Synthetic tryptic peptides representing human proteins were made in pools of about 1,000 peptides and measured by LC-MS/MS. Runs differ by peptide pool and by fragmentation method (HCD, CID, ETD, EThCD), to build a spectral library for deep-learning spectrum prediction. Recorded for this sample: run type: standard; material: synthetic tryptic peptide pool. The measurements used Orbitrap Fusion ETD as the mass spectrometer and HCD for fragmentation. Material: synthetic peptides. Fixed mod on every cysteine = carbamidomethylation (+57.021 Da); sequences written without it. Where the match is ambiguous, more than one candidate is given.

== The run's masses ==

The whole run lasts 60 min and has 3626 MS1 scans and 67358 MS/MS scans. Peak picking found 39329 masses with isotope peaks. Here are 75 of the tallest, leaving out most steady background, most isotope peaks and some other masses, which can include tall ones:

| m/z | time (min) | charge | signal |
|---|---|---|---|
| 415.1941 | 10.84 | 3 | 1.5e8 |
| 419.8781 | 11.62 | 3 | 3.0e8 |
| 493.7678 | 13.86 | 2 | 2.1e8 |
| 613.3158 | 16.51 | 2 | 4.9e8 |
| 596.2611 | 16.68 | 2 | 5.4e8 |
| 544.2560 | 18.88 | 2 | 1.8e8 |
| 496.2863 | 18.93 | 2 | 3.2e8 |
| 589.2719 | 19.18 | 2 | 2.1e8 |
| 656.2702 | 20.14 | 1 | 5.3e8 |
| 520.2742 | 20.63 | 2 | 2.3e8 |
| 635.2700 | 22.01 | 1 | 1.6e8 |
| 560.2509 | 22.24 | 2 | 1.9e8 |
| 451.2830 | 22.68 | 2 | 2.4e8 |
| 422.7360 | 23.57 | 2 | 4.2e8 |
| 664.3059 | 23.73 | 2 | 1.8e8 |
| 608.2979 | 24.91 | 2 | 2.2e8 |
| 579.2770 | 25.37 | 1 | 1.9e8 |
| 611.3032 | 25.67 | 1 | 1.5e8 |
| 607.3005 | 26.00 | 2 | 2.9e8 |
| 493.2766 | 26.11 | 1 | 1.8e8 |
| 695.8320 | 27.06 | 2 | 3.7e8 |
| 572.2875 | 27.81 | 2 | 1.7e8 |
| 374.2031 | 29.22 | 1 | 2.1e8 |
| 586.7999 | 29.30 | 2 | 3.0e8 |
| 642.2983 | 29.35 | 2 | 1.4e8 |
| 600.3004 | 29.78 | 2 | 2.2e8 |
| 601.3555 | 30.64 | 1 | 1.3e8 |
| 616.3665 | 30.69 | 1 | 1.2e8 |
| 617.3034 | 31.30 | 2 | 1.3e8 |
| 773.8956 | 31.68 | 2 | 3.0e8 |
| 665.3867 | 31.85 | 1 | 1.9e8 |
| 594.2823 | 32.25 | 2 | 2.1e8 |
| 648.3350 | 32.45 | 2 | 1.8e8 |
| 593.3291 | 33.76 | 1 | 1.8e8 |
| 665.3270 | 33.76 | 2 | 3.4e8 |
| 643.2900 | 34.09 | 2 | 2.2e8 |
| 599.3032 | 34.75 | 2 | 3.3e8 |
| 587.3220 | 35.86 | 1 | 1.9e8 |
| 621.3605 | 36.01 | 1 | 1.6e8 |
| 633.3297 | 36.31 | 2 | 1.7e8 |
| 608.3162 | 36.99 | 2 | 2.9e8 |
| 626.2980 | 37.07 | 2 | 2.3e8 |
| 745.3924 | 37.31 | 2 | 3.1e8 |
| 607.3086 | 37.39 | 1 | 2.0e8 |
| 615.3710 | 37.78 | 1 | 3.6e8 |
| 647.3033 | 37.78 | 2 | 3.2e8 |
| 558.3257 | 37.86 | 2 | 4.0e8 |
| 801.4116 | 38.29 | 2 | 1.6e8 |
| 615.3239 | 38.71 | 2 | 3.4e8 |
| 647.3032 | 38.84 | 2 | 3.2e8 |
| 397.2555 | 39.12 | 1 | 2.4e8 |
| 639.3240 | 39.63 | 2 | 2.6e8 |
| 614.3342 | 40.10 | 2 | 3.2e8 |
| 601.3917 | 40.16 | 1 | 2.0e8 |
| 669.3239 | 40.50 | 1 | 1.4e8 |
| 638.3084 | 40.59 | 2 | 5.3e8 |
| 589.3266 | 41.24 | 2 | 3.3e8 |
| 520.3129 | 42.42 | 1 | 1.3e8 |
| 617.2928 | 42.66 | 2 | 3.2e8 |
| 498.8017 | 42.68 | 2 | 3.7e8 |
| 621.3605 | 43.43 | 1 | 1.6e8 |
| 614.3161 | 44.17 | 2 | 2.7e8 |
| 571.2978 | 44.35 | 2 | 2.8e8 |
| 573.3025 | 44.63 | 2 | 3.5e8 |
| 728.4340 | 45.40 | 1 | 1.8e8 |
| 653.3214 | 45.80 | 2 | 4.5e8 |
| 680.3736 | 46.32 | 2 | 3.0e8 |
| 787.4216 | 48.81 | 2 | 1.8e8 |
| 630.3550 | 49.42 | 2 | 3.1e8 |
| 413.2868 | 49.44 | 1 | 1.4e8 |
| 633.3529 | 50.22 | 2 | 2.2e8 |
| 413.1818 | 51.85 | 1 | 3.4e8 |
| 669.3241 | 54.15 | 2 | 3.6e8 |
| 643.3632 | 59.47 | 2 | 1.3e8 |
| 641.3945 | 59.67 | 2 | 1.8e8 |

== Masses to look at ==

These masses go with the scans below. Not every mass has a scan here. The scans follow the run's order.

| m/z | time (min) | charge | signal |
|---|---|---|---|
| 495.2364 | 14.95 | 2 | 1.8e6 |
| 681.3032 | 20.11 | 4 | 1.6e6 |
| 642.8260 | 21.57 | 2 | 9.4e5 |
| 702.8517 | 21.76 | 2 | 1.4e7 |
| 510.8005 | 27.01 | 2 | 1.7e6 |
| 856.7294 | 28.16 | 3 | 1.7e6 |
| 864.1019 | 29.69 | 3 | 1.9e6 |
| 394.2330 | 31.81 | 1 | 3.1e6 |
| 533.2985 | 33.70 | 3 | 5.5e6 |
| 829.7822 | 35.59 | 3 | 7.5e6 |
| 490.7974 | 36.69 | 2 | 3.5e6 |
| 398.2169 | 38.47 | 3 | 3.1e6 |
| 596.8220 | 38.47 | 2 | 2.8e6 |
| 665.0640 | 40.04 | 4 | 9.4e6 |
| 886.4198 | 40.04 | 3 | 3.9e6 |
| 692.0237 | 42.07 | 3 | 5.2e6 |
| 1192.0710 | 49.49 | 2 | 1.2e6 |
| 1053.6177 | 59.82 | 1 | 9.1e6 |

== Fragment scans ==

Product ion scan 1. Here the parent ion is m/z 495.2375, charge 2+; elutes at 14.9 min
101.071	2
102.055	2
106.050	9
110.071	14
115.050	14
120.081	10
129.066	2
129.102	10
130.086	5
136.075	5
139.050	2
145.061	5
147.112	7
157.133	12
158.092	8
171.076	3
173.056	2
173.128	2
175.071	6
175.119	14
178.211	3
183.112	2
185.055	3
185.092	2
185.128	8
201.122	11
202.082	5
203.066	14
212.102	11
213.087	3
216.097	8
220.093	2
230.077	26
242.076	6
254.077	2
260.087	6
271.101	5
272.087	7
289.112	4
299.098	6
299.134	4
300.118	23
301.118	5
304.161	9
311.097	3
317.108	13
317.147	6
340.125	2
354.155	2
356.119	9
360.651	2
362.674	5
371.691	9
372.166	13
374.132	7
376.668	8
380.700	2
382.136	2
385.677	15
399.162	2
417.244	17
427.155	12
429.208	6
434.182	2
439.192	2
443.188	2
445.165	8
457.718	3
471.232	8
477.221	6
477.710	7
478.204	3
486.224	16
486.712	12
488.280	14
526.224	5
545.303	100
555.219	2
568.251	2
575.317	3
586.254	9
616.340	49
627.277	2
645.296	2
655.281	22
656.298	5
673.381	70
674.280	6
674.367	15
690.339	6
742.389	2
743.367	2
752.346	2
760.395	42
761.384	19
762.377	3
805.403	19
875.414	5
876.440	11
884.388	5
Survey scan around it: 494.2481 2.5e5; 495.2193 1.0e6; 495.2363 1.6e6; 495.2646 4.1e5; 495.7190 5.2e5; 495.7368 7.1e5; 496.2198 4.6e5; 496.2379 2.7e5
Leading candidate: GGDSGAGALER
Probability correct: 99%
Identified fragments:
175.12	y1+
304.16	y2+
417.24	y3+
488.28	y4+
545.30	y5+
616.34	y6+
760.40	y8+
380.70	y8++
875.41	y9+
115.05	b2+
230.08	b3+
317.11	b4+
374.13	b5+
445.17	b6+
158.09	y1-NH3+
742.39	y8-H2O+
743.37	y8-NH3+
371.69	y8-H2O++
429.21	y9-H2O++
457.72	y10-H2O++
299.10	b4-H2O+
356.12	b5-H2O+
427.16	b6-H2O+
555.22	b8-H2O+
202.08	a3+
289.11	a4+
486.22	parent-H2O++
101.07	internal GA-CO
129.07	internal GA
145.06	internal SG
157.13	internal AL-CO
173.06	internal GD
175.07	internal DS-CO
185.06	internal DS-H2O
185.13	internal AL
203.07	internal DS
216.10	internal SGA
242.08	internal GDS-H2O
260.09	internal GDS
102.06	E immonium

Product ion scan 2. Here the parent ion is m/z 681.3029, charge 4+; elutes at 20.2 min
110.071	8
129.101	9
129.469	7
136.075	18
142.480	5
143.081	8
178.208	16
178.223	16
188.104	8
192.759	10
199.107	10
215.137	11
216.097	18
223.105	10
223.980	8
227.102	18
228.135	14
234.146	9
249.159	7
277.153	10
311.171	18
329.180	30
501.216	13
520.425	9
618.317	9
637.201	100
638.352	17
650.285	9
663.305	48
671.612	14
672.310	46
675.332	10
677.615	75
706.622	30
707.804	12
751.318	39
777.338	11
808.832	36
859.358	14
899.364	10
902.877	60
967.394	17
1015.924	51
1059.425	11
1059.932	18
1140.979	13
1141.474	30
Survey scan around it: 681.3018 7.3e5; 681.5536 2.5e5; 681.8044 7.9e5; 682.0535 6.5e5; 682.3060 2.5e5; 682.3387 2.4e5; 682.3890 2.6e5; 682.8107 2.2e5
Leading candidate: NTIIYSPESTDSGNTHQTHM[+15.9949]EESK
Probability correct: 99%
Identified fragments:
234.15	y2+
707.80	y12++
751.32	y13++
501.22	y13+++
808.83	y14++
902.88	y16++
967.39	y17++
1015.92	y18++
677.62	y18+++
1059.43	y19++
706.62	y19+++
1140.98	y20++
216.10	b2+
329.18	b3+
129.10	y1-H2O+
311.17	b3-H2O+
675.33	b6-NH3+
188.10	a2+
199.11	internal PE-CO
215.14	internal TI
227.10	internal PE
249.16	internal IY-CO
277.15	internal IY
110.07	H immonium
136.08	Y immonium
1059.93	y19++ iso1
1141.47	y20++ iso1

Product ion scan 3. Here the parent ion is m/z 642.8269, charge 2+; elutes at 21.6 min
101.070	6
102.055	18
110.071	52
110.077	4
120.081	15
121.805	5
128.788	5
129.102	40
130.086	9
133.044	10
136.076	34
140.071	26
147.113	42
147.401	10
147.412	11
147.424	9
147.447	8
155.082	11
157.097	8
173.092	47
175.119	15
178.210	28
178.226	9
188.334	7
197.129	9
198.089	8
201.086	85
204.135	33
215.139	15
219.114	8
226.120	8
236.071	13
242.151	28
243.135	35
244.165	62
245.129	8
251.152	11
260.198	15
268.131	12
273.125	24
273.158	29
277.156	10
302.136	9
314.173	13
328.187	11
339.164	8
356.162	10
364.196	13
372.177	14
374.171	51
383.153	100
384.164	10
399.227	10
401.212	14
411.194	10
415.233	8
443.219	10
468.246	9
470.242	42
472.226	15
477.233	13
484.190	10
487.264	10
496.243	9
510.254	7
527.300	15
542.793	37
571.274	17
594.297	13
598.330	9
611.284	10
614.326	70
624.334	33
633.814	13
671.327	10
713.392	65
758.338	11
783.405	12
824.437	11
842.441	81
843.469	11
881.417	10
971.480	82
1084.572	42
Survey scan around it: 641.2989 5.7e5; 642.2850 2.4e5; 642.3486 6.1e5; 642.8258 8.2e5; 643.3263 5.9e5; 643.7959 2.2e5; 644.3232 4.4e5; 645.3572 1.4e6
Leading candidate: AELEEVSSHVGK
Probability correct: 99%
Identified fragments:
147.11	y1+
204.14	y2+
527.30	y5+
614.33	y6+
713.39	y7+
842.44	y8+
971.48	y9+
1084.57	y10+
542.79	y10++
201.09	b2+
314.17	b3+
443.22	b4+
671.33	b6+
758.34	b7+
129.10	y1-H2O+
130.09	y1-NH3+
510.25	y5-NH3+
824.44	y8-H2O+
477.23	y9-H2O++
173.09	a2+
633.81	parent-H2O++
157.10	internal VG
215.14	internal EL-CO
243.14	internal EL
372.18	internal ELE
411.19	internal VSSH
102.06	E immonium
110.07	H immonium

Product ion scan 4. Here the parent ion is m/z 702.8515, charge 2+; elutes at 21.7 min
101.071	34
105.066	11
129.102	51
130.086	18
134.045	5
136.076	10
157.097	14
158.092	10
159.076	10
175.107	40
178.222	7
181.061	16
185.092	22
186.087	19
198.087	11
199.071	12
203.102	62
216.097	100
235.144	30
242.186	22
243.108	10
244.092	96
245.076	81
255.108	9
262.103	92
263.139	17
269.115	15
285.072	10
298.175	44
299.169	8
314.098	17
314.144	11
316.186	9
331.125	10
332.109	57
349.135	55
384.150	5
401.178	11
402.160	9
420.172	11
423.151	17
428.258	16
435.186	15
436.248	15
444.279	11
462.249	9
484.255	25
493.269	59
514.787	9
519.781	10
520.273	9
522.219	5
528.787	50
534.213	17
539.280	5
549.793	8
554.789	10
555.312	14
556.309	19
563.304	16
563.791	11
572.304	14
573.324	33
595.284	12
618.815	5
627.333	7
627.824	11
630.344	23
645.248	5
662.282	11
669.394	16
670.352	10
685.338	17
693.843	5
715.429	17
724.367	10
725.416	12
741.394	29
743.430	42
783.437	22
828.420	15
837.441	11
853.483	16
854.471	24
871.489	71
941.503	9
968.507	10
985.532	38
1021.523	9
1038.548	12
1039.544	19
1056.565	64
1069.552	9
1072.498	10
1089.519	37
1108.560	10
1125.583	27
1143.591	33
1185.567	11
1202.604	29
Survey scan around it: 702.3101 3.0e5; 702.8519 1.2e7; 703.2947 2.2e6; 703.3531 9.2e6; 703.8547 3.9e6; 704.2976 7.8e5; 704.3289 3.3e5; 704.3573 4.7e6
Leading candidate: TTLKEGLQNASQD
Probability correct: 99%
Identified fragments:
134.05	y1+
262.10	y2+
349.14	y3+
420.17	y4+
534.21	y5+
1089.52	y10+
1202.60	y11+
203.10	b2+
316.19	b3+
444.28	b4+
573.32	b5+
630.34	b6+
743.43	b7+
871.49	b8+
436.25	b8++
985.53	b9+
493.27	b9++
1056.57	b10+
528.79	b10++
1143.59	b11+
572.30	b11++
244.09	y2-H2O+
245.08	y2-NH3+
331.13	y3-H2O+
332.11	y3-NH3+
402.16	y4-H2O+
645.25	y6-NH3+
1072.50	y10-NH3+
1185.57	y11-NH3+
185.09	b2-H2O+
298.18	b3-H2O+
555.31	b5-H2O+
725.42	b7-H2O+
853.48	b8-H2O+
968.51	b9-NH3+
1038.55	b10-H2O+
1039.54	b10-NH3+
519.78	b10-H2O++
520.27	b10-NH3++
1125.58	b11-H2O+
563.30	b11-H2O++
563.79	b11-NH3++
627.33	b12-H2O++
627.82	b12-NH3++
175.11	a2+
715.43	a7+
693.84	parent-H2O++
158.09	internal NA-CO
159.08	internal AS
186.09	internal NA
198.09	internal SQ-H2O
216.10	internal SQ
242.19	internal LK
243.11	internal QN
299.17	internal GLQ
314.14	internal QNA
401.18	internal QNAS
101.07	Q immonium

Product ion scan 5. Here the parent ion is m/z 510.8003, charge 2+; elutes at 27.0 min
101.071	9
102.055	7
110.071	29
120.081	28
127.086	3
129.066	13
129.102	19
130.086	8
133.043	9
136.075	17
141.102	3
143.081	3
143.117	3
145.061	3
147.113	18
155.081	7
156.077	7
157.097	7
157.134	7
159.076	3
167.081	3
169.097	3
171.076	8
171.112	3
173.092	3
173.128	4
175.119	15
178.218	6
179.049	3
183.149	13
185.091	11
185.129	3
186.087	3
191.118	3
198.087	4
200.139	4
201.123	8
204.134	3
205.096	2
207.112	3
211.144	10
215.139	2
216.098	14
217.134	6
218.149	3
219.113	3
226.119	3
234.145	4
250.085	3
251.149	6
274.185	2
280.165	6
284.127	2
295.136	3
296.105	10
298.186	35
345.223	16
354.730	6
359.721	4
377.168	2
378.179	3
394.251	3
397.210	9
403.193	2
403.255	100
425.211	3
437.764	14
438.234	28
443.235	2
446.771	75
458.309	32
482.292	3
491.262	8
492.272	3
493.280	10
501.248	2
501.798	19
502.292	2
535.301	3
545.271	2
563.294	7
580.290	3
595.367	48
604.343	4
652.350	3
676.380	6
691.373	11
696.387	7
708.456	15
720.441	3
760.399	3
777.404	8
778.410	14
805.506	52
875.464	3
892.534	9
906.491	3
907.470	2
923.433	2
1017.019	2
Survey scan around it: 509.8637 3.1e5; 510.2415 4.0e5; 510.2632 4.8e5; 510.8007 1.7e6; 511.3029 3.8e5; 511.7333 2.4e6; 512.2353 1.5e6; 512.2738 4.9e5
Leading candidate: GASPLHLAVR
Probability correct: 99%
Identified fragments:
175.12	y1+
274.19	y2+
345.22	y3+
458.31	y4+
595.37	y5+
298.19	y5++
708.46	y6+
354.73	y6++
805.51	y7+
403.26	y7++
892.53	y8+
446.77	y8++
482.29	y9++
129.07	b2+
216.10	b3+
563.29	b6+
676.38	b7+
437.76	y8-H2O++
198.09	b3-H2O+
295.14	b4-H2O+
101.07	a2+
535.30	a6+
501.80	parent-H2O++
502.29	parent-NH3++
143.12	internal AV-CO
157.10	internal SP-CO
157.13	internal LA-CO
159.08	internal AS
167.08	internal SP-H2O
171.11	internal AV
183.15	internal PL-CO
185.09	internal SP
185.13	internal LA
211.14	internal PL
251.15	internal LH
110.07	H immonium

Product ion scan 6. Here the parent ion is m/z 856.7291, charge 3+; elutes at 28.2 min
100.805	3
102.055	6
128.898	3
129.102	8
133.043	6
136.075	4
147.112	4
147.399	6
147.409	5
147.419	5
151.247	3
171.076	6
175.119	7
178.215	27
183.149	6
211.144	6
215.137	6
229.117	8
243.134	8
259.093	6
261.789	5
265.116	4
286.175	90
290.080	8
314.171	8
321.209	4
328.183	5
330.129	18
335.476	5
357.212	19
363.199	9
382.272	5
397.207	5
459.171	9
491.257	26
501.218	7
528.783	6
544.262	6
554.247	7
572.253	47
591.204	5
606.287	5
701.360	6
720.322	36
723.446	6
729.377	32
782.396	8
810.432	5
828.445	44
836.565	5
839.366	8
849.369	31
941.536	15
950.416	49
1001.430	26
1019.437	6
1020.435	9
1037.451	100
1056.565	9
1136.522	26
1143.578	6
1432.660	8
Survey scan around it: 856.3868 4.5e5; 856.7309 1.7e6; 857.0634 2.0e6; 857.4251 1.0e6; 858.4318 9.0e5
Leading candidate: KIEDGSVVLDSCEVSTENDQSTR
Probability correct: 99%
Identified fragments:
175.12	y1+
363.20	y3+
491.26	y4+
606.29	y5+
720.32	y6+
849.37	y7+
950.42	y8+
1037.45	y9+
1136.52	y10+
729.38	b7+
828.45	b8+
941.54	b9+
1056.57	b10+
528.78	b10++
1143.58	b11+
1432.66	b13+
1019.44	y9-H2O+
810.43	b8-H2O+
215.14	internal IE-CO
229.12	internal LD
243.13	internal IE
286.18	internal SVV
290.08	internal CE
328.18	internal VLD
102.06	E immonium
133.04	C(cam) immonium

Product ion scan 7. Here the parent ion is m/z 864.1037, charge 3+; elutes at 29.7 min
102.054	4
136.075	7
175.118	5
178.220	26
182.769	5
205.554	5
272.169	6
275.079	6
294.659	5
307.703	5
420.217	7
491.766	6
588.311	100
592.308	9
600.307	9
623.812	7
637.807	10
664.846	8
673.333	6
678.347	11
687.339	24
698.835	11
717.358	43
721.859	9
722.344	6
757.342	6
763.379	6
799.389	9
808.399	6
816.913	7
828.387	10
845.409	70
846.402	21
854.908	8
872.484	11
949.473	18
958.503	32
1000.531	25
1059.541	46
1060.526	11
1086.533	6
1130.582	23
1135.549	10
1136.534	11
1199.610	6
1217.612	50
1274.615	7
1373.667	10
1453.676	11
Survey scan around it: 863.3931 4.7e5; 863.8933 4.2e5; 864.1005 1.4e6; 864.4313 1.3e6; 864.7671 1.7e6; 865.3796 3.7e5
Leading candidate: LGTETRLTQCNVSATLQEPAGTSR
Probability correct: 99%
Identified fragments:
175.12	y1+
420.22	y4+
588.31	y6+
294.66	y6++
717.36	y7+
845.41	y8+
958.50	y9+
1059.54	y10+
1130.58	y11+
1217.61	y12+
272.17	b3+
872.48	b8+
1000.53	b9+
1274.62	b11+
637.81	b11++
1373.67	b12+
687.34	b12++
816.91	b15++
828.39	y8-NH3+
1199.61	y12-H2O+
600.31	y12-H2O++
1086.53	y20-H2O++
491.77	b9-H2O++
678.35	b12-H2O++
721.86	b13-H2O++
722.34	b13-NH3++
808.40	b15-NH3++
275.08	internal CN
102.05	E immonium
846.40	y8+ iso1

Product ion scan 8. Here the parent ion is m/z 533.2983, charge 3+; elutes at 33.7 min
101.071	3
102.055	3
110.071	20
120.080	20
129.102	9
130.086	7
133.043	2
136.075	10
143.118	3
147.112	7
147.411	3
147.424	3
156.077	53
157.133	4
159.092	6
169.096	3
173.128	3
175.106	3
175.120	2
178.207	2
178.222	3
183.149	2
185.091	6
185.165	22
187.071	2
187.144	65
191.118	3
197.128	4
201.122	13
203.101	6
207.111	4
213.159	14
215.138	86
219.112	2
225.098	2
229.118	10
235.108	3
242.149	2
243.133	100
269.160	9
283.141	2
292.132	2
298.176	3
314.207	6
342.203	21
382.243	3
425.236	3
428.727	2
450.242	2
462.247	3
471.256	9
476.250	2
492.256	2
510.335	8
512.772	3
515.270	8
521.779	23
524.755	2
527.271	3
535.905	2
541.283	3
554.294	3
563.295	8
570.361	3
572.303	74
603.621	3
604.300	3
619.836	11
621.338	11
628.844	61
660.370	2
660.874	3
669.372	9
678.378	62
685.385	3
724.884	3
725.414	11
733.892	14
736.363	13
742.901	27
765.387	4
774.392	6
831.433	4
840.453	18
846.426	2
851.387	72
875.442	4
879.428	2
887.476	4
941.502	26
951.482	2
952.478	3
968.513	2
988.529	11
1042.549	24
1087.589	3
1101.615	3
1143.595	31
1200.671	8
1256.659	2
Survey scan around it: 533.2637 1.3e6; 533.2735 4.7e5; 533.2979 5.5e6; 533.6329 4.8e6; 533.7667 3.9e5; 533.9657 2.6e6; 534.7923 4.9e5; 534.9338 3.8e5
Leading candidate: IEVLTTTDSQKLLH
Probability correct: 99%
Identified fragments:
156.08	y1+
269.16	y2+
382.24	y3+
510.34	y4+
840.45	y7+
941.50	y8+
471.26	y8++
1042.55	y9+
521.78	y9++
1143.60	y10+
572.30	y10++
628.84	y11++
678.38	y12++
742.90	y13++
243.13	b2+
342.20	b3+
462.25	y8-H2O++
512.77	y9-H2O++
563.30	y10-H2O++
619.84	y11-H2O++
669.37	y12-H2O++
733.89	y13-H2O++
215.14	a2+
314.21	a3+
175.11	internal TT-CO
185.09	internal TT-H2O
185.17	internal VL-CO
201.12	internal EV-CO
203.10	internal TT
213.16	internal VL
229.12	internal EV
101.07	Q immonium
102.06	E immonium
110.07	H immonium

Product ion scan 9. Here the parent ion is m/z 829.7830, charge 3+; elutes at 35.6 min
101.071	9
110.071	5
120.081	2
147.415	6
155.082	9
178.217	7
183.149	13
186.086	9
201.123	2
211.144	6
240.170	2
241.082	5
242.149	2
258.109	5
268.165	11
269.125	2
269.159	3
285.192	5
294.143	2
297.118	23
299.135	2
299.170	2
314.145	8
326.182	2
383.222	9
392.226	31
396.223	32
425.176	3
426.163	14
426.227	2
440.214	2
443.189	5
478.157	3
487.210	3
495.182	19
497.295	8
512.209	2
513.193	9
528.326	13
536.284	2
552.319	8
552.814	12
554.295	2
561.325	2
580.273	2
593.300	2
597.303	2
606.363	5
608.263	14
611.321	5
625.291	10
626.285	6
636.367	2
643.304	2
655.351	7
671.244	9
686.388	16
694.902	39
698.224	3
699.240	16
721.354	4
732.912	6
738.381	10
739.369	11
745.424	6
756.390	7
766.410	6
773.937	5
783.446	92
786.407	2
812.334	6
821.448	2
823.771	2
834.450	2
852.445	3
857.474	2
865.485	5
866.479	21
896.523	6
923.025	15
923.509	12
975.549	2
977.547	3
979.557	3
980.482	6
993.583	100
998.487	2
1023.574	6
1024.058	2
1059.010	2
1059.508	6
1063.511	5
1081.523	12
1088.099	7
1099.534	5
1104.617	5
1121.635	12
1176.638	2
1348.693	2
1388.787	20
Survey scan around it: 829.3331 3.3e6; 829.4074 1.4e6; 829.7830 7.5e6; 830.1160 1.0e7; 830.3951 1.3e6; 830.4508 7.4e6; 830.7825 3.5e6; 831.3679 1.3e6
Leading candidate: QGQESILGQGTPGLQPLPGTPRQK
Probability correct: 99%
Identified fragments:
528.33	y4+
686.39	y6+
783.45	y7+
392.23	y7++
896.52	y8+
993.58	y9+
497.30	y9++
1121.64	y10+
561.33	y10++
1388.79	y13+
694.90	y13++
745.42	y14++
773.94	y15++
866.48	y17++
923.03	y18++
979.56	y19++
186.09	b2+
314.15	b3+
443.19	b4+
643.30	b6+
756.39	b7+
998.49	b10+
1099.53	b11+
766.41	y7-NH3+
383.22	y7-H2O++
1104.62	y10-NH3+
552.32	y10-H2O++
552.81	y10-NH3++
857.47	y17-H2O++
297.12	b3-NH3+
425.18	b4-H2O+
426.16	b4-NH3+
512.21	b5-H2O+
513.19	b5-NH3+
625.29	b6-H2O+
626.29	b6-NH3+
738.38	b7-H2O+
739.37	b7-NH3+
980.48	b10-H2O+
1081.52	b11-H2O+
1348.69	b14-H2O+
101.07	a1+
823.77	parent-H2O+++
155.08	internal PG
183.15	internal PL-CO
201.12	internal SI
211.14	internal PL
242.15	internal LQ
258.11	internal QE
268.17	internal PGL
299.17	internal LGQ
396.22	internal PGLQ
606.36	internal PGLQPL

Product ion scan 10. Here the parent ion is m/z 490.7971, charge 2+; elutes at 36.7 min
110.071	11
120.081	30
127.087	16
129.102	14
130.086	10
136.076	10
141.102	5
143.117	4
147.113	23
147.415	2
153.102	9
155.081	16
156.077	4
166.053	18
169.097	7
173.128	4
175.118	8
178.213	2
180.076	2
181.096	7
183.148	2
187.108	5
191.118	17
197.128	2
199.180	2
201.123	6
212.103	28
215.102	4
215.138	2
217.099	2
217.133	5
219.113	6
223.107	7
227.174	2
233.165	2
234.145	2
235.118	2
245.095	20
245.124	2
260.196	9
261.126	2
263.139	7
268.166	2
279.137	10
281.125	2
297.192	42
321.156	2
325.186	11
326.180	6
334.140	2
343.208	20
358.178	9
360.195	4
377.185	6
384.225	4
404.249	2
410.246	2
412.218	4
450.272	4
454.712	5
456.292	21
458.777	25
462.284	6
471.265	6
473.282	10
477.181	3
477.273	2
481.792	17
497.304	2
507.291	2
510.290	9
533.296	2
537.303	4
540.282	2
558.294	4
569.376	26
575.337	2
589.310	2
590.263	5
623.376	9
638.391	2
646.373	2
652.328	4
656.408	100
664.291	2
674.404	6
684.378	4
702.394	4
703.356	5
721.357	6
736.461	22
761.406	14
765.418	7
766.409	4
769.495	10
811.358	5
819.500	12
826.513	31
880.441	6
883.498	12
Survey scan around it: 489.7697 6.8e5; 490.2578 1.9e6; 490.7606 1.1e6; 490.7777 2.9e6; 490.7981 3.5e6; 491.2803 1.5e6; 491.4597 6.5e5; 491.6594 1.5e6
Leading candidate: GPGLSILPAR
Probability correct: 99%
Identified fragments:
175.12	y1+
343.21	y3+
456.29	y4+
569.38	y5+
656.41	y6+
769.50	y7+
826.51	y8+
462.28	y9++
155.08	b2+
212.10	b3+
325.19	b4+
412.22	b5+
638.39	b7+
326.18	y3-NH3+
507.29	b6-H2O+
127.09	a2+
297.19	a4+
384.23	a5+
481.79	parent-H2O++
268.17	internal PGL

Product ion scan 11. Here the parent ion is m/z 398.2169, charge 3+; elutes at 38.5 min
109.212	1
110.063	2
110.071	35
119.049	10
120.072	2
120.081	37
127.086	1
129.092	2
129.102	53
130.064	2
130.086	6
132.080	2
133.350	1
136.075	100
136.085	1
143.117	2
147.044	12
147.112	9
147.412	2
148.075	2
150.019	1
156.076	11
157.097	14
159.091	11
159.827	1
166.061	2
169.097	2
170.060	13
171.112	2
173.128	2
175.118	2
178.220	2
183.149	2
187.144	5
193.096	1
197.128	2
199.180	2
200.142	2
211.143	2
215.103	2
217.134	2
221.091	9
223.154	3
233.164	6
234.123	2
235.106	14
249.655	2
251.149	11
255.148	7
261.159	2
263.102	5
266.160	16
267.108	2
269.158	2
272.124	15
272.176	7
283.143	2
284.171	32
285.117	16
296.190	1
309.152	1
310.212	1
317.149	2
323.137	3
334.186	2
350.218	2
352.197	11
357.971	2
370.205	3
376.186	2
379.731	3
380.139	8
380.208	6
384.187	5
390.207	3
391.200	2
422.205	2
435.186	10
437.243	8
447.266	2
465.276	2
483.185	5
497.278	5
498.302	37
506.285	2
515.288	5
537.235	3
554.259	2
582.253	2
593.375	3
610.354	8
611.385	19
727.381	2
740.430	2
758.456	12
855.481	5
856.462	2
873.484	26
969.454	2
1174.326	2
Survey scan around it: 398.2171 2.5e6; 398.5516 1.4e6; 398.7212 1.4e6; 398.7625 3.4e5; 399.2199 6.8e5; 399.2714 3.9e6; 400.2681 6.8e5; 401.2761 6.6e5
Leading candidate: YGVDFLTLHK
Probability correct: 99%
Identified fragments:
147.11	y1+
284.17	y2+
498.30	y4+
249.66	y4++
611.39	y5+
758.46	y6+
379.73	y6++
873.48	y7+
437.24	y7++
515.29	y9++
221.09	b2+
435.19	b4+
582.25	b5+
129.10	y1-H2O+
130.09	y1-NH3+
266.16	y2-H2O+
593.38	y5-H2O+
506.29	y9-H2O++
193.10	a2+
554.26	a5+
157.10	internal GV
215.10	internal VD
223.15	internal LH-CO
233.16	internal FL-CO
235.11	internal DF-CO
251.15	internal LH
261.16	internal FL
263.10	internal DF
272.12	internal GVD
334.19	internal TLH-H2O
352.20	internal TLH
376.19	internal DFL
465.28	internal LTLH
110.07	H immonium
120.08	F immonium
136.08	Y immonium

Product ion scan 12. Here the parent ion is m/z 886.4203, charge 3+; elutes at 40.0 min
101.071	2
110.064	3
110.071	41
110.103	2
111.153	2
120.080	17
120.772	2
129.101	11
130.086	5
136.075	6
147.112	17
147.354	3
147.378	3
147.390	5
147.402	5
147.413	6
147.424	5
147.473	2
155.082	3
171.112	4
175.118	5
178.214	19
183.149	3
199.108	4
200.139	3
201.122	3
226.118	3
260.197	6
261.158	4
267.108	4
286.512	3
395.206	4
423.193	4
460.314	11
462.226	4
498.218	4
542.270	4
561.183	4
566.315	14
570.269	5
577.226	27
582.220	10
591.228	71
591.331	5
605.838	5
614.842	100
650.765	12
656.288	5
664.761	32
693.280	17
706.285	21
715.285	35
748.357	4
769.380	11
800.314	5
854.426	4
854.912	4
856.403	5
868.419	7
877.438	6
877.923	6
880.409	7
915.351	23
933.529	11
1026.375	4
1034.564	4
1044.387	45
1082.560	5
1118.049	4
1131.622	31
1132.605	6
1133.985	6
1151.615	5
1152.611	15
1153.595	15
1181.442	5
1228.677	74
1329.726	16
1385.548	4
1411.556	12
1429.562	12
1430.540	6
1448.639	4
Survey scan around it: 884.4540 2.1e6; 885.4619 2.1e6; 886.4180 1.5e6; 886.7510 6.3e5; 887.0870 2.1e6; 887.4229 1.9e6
Leading candidate: GDIHFDDDEHFTPPTSDTGISLLK
Probability correct: 99%
Identified fragments:
147.11	y1+
260.20	y2+
460.31	y4+
933.53	y9+
1034.56	y10+
1131.62	y11+
566.32	y11++
1228.68	y12+
614.84	y12++
1329.73	y13+
423.19	b4+
570.27	b5+
800.31	b7+
915.35	b8+
1044.39	b9+
1181.44	b10+
591.23	b10++
664.76	b11++
1429.56	b12+
715.29	b12++
129.10	y1-H2O+
130.09	y1-NH3+
605.84	y12-H2O++
1026.38	b9-H2O+
582.22	b10-H2O++
1411.56	b12-H2O+
706.29	b12-H2O++
1133.99	b21-H2O++
395.21	a4+
542.27	a5+
880.41	parent-H2O+++
171.11	internal GI
199.11	internal TP
201.12	internal IS
267.11	internal EH
498.22	internal PPTSD
110.07	H immonium
120.08	F immonium

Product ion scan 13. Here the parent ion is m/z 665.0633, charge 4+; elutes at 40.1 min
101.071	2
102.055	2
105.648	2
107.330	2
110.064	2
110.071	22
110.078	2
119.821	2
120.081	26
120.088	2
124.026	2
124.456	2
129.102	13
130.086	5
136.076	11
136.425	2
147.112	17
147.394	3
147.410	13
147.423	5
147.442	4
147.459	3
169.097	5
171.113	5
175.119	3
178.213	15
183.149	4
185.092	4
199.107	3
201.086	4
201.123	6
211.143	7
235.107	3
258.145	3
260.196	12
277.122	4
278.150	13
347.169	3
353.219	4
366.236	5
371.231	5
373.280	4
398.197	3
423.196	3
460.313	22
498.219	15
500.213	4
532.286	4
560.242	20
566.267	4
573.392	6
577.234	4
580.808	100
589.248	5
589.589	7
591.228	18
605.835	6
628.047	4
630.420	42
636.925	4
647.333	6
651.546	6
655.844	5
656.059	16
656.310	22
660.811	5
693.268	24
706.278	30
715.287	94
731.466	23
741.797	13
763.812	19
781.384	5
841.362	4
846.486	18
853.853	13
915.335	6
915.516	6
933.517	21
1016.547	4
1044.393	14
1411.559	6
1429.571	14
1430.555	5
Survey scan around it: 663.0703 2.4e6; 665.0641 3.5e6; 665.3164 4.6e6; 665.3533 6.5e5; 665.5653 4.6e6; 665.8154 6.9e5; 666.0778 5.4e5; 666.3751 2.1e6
Same neutral mass as scan 12, in a different charge state and at about the same time. Recurring here: that scan's b9+, b10++, b12+, b12++, y1+, y2+, y4+ and y9+.
Leading candidate: GDIHFDDDEHFTPPTSDTGISLLK
Probability correct: 99%
Identified fragments:
147.11	y1+
260.20	y2+
373.28	y3+
460.31	y4+
573.39	y5+
630.42	y6+
731.47	y7+
366.24	y7++
846.49	y8+
933.52	y9+
423.20	b4+
915.34	b8+
1044.39	b9+
591.23	b10++
1429.57	b12+
715.29	b12++
763.81	b13++
129.10	y1-H2O+
130.09	y1-NH3+
915.52	y9-H2O+
1016.55	y10-H2O+
605.84	y12-H2O++
1411.56	b12-H2O+
706.28	b12-H2O++
853.85	b15-H2O++
258.15	a3+
660.81	parent-NH3++++
171.11	internal GI
199.11	internal TP
201.12	internal IS
371.23	internal GISL
498.22	internal PPTSD
102.06	E immonium
110.07	H immonium
120.08	F immonium
1430.56	b12+ iso1

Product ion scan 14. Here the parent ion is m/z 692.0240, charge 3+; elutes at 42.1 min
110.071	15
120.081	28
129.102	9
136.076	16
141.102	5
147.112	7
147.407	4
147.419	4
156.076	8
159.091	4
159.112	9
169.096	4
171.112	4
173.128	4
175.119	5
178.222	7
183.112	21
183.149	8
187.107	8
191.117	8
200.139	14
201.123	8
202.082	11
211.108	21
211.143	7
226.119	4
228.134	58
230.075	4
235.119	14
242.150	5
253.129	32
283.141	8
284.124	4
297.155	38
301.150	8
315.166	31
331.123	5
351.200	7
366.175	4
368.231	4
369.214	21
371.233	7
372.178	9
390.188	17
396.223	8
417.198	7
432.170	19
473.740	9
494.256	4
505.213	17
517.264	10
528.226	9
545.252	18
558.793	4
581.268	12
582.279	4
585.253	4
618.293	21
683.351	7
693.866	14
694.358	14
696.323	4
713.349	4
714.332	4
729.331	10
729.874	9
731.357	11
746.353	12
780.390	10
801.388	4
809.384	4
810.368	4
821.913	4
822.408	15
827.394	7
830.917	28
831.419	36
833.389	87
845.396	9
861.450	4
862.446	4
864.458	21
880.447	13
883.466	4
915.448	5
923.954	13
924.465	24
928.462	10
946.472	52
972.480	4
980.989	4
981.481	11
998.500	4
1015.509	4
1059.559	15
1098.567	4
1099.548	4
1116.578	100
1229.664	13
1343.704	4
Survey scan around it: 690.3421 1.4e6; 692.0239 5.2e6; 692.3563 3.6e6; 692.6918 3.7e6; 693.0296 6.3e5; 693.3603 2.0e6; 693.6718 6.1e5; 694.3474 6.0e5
Leading candidate: INSVTTDNIGLLSQLDHPH
Probability correct: 99%
Identified fragments:
156.08	y1+
253.13	y2+
390.19	y3+
505.21	y4+
618.29	y5+
746.35	y6+
833.39	y7+
417.20	y7++
946.47	y8+
473.74	y8++
1059.56	y9+
1116.58	y10+
558.79	y10++
1229.66	y11+
1343.70	y12+
729.87	y13++
780.39	y14++
830.92	y15++
880.45	y16++
980.99	y18++
228.13	b2+
315.17	b3+
731.36	b7+
845.40	b8+
1015.51	b10+
235.12	y2-H2O+
372.18	y3-H2O+
729.33	y6-NH3+
928.46	y8-H2O+
1098.57	y10-H2O+
1099.55	y10-NH3+
821.91	y15-H2O++
822.41	y15-NH3++
915.45	y17-NH3++
972.48	y18-NH3++
211.11	b2-NH3+
297.16	b3-H2O+
396.22	b4-H2O+
713.35	b7-H2O+
714.33	b7-NH3+
827.39	b8-H2O+
200.14	a2+
159.11	internal SV-CO
169.10	internal SV-H2O
171.11	internal IG
173.13	internal VT-CO
183.11	internal VT-H2O
187.11	internal SV
201.12	internal VT
202.08	internal NS
230.08	internal DN
242.15	internal QL
283.14	internal NSV-H2O
301.15	internal NSV
331.12	internal TDN
366.18	internal LDH
371.23	internal GLLS
432.17	internal TTDN
110.07	H immonium
831.42	y15++ iso1

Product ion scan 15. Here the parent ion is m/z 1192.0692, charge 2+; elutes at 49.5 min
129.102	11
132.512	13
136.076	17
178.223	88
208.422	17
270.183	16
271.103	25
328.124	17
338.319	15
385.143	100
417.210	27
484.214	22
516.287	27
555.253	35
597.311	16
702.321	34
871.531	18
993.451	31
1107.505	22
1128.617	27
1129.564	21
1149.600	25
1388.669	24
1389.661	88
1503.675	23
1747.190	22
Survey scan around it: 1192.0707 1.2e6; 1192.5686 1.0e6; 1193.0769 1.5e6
Leading candidate: VGLYTISM[+15.9949]NPANIYQFAVGGHD
Probability correct: 90%
Identified fragments:
271.10	y2+
328.12	y3+
385.14	y4+
484.21	y5+
555.25	y6+
702.32	y7+
993.45	y9+
1388.67	y13+
270.18	b3+
516.29	b5-H2O+
129.10	a2+
136.08	Y immonium

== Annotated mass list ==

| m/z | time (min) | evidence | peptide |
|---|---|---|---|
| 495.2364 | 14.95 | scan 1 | GGDSGAGALER |
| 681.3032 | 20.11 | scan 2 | NTIIYSPESTDSGNTHQTHM[+15.9949]EESK |
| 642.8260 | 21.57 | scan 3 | AELEEVSSHVGK |
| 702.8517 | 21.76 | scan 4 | TTLKEGLQNASQD |
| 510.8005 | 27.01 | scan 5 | GASPLHLAVR |
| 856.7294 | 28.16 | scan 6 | KIEDGSVVLDSCEVSTENDQSTR |
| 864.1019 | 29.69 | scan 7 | LGTETRLTQCNVSATLQEPAGTSR |
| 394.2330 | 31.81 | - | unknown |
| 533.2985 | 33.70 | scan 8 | IEVLTTTDSQKLLH |
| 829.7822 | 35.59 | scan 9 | QGQESILGQGTPGLQPLPGTPRQK |
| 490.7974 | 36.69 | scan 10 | GPGLSILPAR |
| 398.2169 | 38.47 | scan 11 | YGVDFLTLHK |
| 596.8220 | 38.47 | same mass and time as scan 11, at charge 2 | YGVDFLTLHK |
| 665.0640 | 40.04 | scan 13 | GDIHFDDDEHFTPPTSDTGISLLK |
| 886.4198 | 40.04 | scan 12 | GDIHFDDDEHFTPPTSDTGISLLK |
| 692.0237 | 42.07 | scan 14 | INSVTTDNIGLLSQLDHPH |
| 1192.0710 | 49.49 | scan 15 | VGLYTISM[+15.9949]NPANIYQFAVGGHD |
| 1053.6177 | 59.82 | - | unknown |